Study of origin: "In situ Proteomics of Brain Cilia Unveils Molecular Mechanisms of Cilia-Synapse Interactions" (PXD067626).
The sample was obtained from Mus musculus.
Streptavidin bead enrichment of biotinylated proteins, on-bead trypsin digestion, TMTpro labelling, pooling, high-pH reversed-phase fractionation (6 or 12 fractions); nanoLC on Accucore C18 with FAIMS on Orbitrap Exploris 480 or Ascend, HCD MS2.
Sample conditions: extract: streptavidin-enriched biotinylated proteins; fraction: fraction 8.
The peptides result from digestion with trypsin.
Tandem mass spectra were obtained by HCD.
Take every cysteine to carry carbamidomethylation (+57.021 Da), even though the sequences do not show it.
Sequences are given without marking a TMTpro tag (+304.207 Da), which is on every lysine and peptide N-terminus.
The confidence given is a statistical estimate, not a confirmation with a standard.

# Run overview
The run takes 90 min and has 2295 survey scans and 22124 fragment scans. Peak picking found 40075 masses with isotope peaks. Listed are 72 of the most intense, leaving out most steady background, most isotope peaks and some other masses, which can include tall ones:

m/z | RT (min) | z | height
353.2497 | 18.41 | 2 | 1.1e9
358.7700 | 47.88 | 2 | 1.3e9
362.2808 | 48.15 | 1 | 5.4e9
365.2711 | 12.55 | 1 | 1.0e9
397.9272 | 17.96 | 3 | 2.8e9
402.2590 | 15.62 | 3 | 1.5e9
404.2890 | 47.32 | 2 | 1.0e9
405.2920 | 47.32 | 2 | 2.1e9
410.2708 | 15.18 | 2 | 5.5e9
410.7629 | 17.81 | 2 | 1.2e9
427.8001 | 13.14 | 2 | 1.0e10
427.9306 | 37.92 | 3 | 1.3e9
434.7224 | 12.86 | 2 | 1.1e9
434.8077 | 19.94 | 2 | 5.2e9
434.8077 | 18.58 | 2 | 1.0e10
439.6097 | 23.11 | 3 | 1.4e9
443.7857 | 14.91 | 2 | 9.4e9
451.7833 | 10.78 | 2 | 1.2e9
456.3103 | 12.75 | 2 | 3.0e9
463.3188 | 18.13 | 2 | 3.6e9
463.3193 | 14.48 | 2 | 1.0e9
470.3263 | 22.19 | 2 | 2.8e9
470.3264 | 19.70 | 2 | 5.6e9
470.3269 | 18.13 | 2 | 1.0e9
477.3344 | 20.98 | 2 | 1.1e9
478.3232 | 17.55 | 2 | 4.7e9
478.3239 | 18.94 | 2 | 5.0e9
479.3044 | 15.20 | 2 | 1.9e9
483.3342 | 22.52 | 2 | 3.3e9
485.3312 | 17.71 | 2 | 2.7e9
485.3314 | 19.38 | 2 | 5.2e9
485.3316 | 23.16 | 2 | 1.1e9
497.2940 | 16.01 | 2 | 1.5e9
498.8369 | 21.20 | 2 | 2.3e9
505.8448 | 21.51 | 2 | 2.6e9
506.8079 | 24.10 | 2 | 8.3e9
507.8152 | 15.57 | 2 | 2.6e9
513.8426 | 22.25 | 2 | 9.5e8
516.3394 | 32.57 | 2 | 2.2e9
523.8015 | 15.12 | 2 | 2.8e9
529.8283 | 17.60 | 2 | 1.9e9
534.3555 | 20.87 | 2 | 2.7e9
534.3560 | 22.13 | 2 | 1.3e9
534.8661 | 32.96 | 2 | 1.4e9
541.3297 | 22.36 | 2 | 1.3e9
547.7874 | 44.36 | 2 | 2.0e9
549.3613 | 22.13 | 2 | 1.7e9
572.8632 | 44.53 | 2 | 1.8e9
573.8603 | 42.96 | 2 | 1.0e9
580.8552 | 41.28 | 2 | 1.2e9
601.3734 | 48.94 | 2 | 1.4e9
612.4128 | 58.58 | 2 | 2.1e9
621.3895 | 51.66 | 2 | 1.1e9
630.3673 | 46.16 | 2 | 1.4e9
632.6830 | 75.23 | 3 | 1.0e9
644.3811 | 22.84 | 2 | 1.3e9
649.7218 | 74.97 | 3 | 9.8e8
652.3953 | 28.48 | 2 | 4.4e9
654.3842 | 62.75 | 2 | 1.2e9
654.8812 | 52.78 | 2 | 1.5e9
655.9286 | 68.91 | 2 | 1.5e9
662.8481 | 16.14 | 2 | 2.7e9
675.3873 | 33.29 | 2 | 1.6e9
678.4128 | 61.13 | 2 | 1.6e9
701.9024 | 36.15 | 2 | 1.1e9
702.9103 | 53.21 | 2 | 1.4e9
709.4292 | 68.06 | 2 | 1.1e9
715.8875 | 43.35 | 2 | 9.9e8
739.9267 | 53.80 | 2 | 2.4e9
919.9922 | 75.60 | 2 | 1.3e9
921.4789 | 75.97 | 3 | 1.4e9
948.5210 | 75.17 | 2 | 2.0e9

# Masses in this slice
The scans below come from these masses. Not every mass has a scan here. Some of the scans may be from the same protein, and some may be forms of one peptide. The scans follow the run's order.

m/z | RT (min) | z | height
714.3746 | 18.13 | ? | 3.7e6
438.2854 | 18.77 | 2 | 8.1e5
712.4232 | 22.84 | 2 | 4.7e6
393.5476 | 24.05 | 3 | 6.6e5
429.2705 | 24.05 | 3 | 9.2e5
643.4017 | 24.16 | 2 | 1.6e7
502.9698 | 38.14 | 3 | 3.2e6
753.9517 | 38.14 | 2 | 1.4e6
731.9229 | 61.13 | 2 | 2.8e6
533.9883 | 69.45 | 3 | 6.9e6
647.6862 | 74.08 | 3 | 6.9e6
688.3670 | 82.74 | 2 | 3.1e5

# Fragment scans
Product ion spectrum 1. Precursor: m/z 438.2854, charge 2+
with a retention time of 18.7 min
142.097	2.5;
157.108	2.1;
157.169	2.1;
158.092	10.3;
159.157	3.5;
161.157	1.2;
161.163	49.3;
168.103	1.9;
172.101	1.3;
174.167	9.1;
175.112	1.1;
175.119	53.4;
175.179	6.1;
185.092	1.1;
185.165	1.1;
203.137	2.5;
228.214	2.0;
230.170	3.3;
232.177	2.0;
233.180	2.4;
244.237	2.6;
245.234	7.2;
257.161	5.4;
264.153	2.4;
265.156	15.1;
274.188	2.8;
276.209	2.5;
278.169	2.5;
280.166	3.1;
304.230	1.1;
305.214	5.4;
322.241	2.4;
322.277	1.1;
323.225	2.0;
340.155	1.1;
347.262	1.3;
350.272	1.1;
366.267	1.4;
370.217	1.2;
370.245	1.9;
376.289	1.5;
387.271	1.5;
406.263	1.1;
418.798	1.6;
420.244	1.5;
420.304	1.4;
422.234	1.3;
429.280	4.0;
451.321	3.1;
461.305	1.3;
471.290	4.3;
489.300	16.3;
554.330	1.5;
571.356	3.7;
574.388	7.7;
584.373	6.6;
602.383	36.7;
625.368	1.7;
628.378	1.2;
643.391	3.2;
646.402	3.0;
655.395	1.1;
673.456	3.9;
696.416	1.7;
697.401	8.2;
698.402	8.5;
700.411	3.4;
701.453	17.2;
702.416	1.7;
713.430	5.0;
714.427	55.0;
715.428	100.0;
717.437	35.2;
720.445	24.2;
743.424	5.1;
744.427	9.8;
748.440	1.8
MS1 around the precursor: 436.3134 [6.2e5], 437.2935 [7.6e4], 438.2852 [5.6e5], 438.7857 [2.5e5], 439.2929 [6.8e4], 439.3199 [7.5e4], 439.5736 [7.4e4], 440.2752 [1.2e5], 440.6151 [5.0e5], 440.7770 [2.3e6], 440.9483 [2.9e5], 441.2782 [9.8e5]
Peptide candidates: no confident match

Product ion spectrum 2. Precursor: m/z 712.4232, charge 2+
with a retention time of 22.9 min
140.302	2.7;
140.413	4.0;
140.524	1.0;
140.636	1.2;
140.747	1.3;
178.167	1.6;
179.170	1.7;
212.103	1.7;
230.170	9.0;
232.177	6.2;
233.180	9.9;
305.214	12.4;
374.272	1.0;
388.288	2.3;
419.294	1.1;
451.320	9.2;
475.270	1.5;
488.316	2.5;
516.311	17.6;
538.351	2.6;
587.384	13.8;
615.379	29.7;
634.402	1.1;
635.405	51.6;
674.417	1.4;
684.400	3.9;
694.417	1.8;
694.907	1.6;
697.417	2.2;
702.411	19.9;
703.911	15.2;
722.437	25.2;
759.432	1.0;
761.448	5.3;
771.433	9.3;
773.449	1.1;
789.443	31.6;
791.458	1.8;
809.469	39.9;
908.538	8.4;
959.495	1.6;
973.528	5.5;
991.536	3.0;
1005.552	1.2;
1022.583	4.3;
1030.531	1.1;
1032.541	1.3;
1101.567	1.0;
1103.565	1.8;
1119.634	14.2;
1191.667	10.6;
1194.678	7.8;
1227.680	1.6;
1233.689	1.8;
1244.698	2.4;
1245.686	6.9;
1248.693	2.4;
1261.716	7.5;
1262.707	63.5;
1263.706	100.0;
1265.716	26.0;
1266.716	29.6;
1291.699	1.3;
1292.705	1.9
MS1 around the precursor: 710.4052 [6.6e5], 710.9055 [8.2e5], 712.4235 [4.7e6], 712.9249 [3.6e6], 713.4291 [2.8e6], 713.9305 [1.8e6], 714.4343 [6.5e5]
Peptide candidates:
  PNVSSPSK	99%
Protein: EH domain-binding protein 1 (Ehbp1, Q69ZW3)
Identified fragments: 635.405 (y3); 809.469 (y5); 789.443 (b5); 615.379 (b3); 722.437 (y4); 702.411 (b4); 516.311 (b2); 703.911 (p-NH3^2); 587.384 (a3); 305.214 (whole tag); 771.433 (b5-H2O); 451.320 (y1); 908.538 (y6); 973.528 (b7); 761.448 (a5); 1022.583 (y7); 684.400 (b4-H2O); 538.351 (y2); 488.316 (a2); 791.458 (y5-H2O); 674.417 (a4); 1005.552 (y7-NH3); 374.272 (a1)

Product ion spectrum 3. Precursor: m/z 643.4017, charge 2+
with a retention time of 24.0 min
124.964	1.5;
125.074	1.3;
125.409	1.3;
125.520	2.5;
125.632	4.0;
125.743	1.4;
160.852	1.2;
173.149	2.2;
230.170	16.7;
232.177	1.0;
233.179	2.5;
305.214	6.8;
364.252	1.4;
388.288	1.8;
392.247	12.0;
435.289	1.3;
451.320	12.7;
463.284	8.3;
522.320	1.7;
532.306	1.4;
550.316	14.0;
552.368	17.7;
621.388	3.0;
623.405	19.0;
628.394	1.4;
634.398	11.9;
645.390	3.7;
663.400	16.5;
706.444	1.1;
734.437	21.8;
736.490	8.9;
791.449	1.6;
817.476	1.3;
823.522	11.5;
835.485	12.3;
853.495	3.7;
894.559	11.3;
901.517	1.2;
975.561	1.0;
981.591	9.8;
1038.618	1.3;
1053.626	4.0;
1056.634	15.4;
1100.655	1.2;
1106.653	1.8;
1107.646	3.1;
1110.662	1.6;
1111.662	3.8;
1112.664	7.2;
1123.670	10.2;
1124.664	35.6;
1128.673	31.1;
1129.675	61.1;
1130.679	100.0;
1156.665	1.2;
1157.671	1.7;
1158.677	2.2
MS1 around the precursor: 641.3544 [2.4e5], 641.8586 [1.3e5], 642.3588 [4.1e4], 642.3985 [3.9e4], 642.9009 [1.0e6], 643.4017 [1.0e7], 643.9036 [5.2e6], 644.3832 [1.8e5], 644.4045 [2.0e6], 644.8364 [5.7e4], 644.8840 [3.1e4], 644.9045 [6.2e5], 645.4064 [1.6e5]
Peptide candidates:
  SASLATK	99%
Protein: Golgin subfamily A member 7B (GOLGA7B, Q9D428)
Identified fragments: 734.437 (b5); 623.405 (y3); 552.368 (y2); 663.400 (b4); 550.316 (b3); 451.320 (y1); 835.485 (b6); 392.247 (b1); 634.398 (p-H2O^2); 823.522 (y5); 894.559 (y6); 736.490 (y4); 463.284 (b2); 305.214 (whole tag); 645.390 (b4-H2O); 522.320 (a3); 532.306 (b3-H2O); 364.252 (a1); 817.476 (b6-H2O); 435.289 (a2); 706.444 (a5)

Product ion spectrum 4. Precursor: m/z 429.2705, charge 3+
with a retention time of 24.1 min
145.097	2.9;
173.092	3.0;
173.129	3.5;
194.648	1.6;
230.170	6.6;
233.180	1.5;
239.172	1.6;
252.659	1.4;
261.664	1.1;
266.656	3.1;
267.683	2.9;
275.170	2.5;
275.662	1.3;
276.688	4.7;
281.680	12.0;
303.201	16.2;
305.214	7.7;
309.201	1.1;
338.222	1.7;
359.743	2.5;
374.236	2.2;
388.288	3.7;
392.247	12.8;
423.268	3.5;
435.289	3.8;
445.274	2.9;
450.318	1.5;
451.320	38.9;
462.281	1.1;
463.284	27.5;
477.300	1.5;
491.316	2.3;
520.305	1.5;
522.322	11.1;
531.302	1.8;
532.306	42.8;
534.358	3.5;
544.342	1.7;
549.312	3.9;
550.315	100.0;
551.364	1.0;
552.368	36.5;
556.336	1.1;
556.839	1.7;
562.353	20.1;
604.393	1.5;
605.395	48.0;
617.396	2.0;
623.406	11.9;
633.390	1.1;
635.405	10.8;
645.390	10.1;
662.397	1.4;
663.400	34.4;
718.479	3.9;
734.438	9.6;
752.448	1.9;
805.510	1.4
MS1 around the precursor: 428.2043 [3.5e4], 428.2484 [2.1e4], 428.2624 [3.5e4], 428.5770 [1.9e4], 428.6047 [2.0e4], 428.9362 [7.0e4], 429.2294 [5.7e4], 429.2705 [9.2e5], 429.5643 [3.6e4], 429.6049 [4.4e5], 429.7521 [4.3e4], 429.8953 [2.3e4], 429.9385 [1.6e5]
The same neutral mass as scan 3, in a different charge state and at about the same time. Recurring here: that scan's b1, b2, b3, b4, b5, y1, y2 and y3.
Peptide candidates:
  SASLATK	98%
Protein: Golgin subfamily A member 7B (GOLGA7B, Q9D428)
Identified fragments: 550.315 (b3); 605.395 (y3-H2O); 532.306 (b3-H2O); 451.320 (y1); 552.368 (y2); 663.400 (b4); 463.284 (b2); 303.201 (y3-H2O^2); 392.247 (b1); 623.406 (y3); 522.322 (a3); 635.405 (a4); 645.390 (b4-H2O); 734.438 (b5); 305.214 (whole tag); 276.688 (y2^2); 718.479 (y4-H2O); 435.289 (a2); 534.358 (y2-H2O); 423.268 (p-H2O^3); 173.092 (int. AT); 267.683 (y2-H2O^2); 145.097 (int. AT-CO); 445.274 (b2-H2O); 359.743 (y4-H2O^2); 805.510 (y5-H2O)

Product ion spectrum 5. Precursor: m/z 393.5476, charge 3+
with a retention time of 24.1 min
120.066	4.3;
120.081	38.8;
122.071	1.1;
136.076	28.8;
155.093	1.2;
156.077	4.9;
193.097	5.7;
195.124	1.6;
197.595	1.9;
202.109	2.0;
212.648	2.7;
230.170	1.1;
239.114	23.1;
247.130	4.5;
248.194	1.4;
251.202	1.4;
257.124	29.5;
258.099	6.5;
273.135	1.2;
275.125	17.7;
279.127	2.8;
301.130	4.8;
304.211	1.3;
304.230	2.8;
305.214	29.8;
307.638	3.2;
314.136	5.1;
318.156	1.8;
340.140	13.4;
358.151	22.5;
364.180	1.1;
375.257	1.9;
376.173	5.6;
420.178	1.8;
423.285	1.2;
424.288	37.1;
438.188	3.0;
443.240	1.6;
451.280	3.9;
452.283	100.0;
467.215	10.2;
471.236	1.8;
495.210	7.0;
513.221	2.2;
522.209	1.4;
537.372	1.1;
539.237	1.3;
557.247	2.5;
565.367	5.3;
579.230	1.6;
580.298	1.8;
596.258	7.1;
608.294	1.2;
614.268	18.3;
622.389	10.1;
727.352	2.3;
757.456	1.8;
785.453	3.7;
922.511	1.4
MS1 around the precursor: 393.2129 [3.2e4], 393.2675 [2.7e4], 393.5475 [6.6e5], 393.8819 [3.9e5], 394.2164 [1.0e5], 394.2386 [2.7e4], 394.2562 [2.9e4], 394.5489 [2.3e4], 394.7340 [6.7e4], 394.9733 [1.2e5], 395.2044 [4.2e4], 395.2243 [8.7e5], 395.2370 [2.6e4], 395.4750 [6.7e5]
Peptide candidates:
  FLGYHHT	99%
Protein: Myotubularin-related protein 5 (Sbf1, Q6ZPE2)
Identified fragments: 452.283 (b1); 120.081 (Imm-F); 424.288 (a1); 305.214 (whole tag); 257.124 (y2); 136.076 (Imm-Y); 239.114 (y2-H2O); 358.151 (int. GYH); 614.268 (y5); 275.125 (int. HH); 622.389 (b3); 596.258 (y5-H2O); 495.210 (int. GYHH); 376.173 (y3-H2O); 565.367 (b2); 301.130 (int. YH); 247.130 (int. HH-CO); 120.066 (y1); 785.453 (b4); 307.638 (y5^2); 438.188 (int. YHH); 279.127 (y4^2); 557.247 (y4); 727.352 (y6); 197.595 (y3^2); 757.456 (a4); 471.236 (int. LGYH); 922.511 (b5); 539.237 (y4-H2O); 273.135 (int. YH-CO); 537.372 (a2); 364.180 (y6^2)

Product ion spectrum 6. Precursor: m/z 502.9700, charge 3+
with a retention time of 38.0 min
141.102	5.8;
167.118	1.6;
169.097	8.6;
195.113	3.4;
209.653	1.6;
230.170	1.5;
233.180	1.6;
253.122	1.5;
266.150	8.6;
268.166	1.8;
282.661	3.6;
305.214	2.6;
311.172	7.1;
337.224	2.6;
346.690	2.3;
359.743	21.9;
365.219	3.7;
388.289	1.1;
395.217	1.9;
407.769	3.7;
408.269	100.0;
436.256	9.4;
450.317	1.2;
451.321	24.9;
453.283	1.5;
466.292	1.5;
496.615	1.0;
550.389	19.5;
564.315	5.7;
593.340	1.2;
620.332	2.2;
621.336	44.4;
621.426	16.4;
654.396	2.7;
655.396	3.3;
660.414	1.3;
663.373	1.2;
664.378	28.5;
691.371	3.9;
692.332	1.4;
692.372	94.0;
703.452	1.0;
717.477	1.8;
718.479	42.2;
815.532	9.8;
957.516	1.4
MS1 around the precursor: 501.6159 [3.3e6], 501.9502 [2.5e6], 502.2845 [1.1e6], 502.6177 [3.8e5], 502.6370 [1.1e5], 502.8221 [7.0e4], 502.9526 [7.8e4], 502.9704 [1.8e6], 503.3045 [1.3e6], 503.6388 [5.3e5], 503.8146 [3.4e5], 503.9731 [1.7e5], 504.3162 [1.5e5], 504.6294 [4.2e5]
Peptide candidates:
  MQGAPPAVK	99%
Protein: Myotubularin-related protein 5 (Sbf1, Q6ZPE2)
Identified fragments: 408.269 (y5^2); 692.372 (b4); 621.336 (b3); 718.479 (y4); 664.378 (a4); 451.321 (y1); 359.743 (y4^2); 550.389 (y2); 621.426 (y3); 815.532 (y5); 436.256 (b1); 169.097 (int. AP); 266.150 (int. APP); 141.102 (int. AP-CO); 564.315 (b2); 365.219 (int. PPAV); 195.113 (int. PP); 305.214 (whole tag); 268.166 (int. PAV); 167.118 (int. PP-CO); 957.516 (b7); 593.340 (a3)

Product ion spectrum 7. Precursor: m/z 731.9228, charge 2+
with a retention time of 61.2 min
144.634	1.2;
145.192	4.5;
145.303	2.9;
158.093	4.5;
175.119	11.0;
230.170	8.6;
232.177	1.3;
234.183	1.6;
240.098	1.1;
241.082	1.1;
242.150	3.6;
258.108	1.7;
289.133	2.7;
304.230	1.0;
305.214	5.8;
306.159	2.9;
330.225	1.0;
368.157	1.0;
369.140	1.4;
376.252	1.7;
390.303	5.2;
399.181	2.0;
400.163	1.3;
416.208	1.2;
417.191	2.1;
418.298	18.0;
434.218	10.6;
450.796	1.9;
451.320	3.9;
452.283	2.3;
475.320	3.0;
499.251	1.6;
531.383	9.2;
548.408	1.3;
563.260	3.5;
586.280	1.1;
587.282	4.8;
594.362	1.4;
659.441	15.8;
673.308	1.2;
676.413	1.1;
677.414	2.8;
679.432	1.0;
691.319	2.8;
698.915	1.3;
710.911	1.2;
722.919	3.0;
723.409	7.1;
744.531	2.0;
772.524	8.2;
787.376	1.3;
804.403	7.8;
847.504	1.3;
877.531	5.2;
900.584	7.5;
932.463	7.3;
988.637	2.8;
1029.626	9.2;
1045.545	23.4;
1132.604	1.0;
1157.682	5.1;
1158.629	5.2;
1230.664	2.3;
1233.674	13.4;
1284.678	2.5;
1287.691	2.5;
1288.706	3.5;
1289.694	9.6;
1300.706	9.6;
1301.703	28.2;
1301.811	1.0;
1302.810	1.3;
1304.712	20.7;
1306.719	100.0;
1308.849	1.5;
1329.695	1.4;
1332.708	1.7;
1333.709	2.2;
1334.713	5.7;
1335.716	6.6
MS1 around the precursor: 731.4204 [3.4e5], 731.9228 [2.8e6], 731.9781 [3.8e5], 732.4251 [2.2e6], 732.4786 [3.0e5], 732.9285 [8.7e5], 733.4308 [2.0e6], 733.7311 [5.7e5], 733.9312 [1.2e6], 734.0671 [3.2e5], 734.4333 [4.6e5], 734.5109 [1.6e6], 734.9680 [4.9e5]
Peptide candidates:
  LLQLQEQMR	99%
Protein: Desmoplakin (Dsp, E9Q557)
Identified fragments: 1045.545 (y8); 418.298 (b1); 659.441 (b3); 175.119 (y1); 434.218 (y3); 1029.626 (b6); 531.383 (b2); 772.524 (b4); 804.403 (y6); 900.584 (b5); 932.463 (y7); 723.409 (p-NH3^2); 305.214 (whole tag); 390.303 (a1); 1157.682 (b7); 158.093 (y1-NH3); 563.260 (y4); 722.919 (p-H2O^2); 306.159 (y2); 691.319 (y5); 289.133 (y2-NH3); 417.191 (y3-NH3); 744.531 (a4); 499.251 (int. QLQE); 787.376 (y6-NH3); 673.308 (y5-H2O); 416.208 (y3-H2O)

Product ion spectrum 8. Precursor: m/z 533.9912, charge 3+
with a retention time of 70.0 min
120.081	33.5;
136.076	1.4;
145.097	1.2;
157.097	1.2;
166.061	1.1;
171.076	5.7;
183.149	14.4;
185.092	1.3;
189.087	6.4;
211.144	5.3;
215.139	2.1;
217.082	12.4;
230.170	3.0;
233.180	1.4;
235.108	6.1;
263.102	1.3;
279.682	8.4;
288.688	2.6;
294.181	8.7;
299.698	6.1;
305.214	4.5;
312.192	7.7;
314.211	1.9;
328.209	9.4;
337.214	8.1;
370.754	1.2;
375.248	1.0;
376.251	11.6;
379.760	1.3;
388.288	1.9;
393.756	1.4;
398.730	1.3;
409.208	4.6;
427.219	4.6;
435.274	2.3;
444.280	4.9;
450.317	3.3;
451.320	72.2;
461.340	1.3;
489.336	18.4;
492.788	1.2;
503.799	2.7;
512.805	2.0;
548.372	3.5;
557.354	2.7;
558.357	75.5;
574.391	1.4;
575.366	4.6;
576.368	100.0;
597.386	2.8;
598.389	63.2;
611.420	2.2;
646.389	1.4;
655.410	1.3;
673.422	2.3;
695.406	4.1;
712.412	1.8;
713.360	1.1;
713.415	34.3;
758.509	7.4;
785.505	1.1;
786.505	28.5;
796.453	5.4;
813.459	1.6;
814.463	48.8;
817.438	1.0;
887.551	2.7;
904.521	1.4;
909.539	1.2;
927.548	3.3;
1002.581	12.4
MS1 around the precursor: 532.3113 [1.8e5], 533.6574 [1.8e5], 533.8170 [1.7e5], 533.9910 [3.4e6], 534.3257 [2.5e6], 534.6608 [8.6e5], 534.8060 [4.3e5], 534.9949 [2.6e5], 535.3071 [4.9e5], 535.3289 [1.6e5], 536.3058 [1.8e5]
Peptide candidates:
  ALSPITDFK	99%
Protein: A-type potassium channel modulatory protein DPP6 (Dpp6, Q9Z218)
Identified fragments: 576.368 (b3); 558.357 (b3-H2O); 451.320 (y1); 598.389 (y2); 814.463 (y4); 713.415 (y3); 120.081 (Imm-F); 786.505 (b5); 489.336 (b2); 183.149 (int. PI-CO); 217.082 (int. TD); 1002.581 (b7); 376.251 (b1); 294.181 (int. PIT-H2O); 312.192 (int. PIT); 758.509 (a5); 189.087 (int. TD-CO); 235.108 (int. DF-CO); 299.698 (y2^2); 796.453 (y4-H2O); 211.144 (int. PI); 427.219 (int. PITD); 305.214 (whole tag); 695.406 (y3-H2O); 548.372 (a3); 927.548 (y5); 887.551 (b6); 503.799 (y6-H2O^2); 673.422 (b4); 215.139 (int. IT); 512.805 (y6^2); 263.102 (int. DF); 655.410 (b4-H2O); 185.092 (int. SP); 461.340 (a2); 398.730 (y4-H2O^2); 157.097 (int. SP-CO); 909.539 (y5-H2O)

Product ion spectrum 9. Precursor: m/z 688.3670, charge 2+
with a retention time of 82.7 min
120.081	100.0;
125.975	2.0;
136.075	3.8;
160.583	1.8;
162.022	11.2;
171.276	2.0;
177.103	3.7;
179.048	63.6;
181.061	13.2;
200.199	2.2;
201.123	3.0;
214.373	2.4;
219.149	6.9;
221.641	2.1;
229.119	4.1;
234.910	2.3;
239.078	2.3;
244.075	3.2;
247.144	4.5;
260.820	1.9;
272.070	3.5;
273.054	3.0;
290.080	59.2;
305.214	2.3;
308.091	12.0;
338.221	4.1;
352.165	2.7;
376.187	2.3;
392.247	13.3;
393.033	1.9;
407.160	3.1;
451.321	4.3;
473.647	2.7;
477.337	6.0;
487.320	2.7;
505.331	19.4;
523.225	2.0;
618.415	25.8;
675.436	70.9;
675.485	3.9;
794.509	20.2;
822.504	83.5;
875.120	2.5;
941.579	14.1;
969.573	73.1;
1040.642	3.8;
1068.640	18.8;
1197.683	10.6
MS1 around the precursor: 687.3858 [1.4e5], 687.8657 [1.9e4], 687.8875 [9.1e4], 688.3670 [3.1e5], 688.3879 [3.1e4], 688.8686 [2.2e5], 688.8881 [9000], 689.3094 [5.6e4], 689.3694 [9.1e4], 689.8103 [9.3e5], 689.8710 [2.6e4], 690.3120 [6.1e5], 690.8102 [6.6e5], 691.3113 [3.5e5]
Peptide candidates:
  SIIGFFVEC	99%
Protein: A-type potassium channel modulatory protein DPP6 (Dpp6, Q9Z218)
Identified fragments: 120.081 (Imm-F); 822.504 (b5); 969.573 (b6); 675.436 (b4); 179.048 (y1); 290.080 (y2-H2O); 618.415 (b3); 794.509 (a5); 505.331 (b2); 1068.640 (b7); 941.579 (a6); 392.247 (b1); 308.091 (y2); 1197.683 (b8); 219.149 (int. FV-CO); 477.337 (a2); 247.144 (int. FV); 229.119 (int. VE); 1040.642 (a7); 407.160 (y3); 201.123 (int. VE-CO); 352.165 (int. GFF); 487.320 (b2-H2O); 305.214 (whole tag); 376.187 (int. FVE)

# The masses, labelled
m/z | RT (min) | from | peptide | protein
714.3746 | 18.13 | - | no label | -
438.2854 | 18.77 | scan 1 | no label | -
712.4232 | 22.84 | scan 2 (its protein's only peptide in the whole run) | PNVSSPSK | Ehbp1 (rests on one peptide)
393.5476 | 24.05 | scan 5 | FLGYHHT | Sbf1
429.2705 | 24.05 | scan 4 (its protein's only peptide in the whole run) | SASLATK | GOLGA7B (rests on one peptide)
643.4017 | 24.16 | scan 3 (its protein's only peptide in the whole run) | SASLATK | GOLGA7B (rests on one peptide)
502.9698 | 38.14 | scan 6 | MQGAPPAVK | Sbf1
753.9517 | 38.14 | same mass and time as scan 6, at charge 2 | MQGAPPAVK | Sbf1
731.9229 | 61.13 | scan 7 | LLQLQEQMR | Dsp
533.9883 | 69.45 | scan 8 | ALSPITDFK | Dpp6
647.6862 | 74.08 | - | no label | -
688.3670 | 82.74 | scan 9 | SIIGFFVEC | Dpp6

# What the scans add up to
- Scans 5 and 6: 2 peptides of Myotubularin-related protein 5 (Sbf1, Q6ZPE2). These scans cover residues 524-532 and 1510-1516 of its 1867 residues.
- Scans 8 and 9: 2 peptides of A-type potassium channel modulatory protein DPP6 (Dpp6, Q9Z218). These scans cover residues 677-685 and 777-785 of its 804 residues.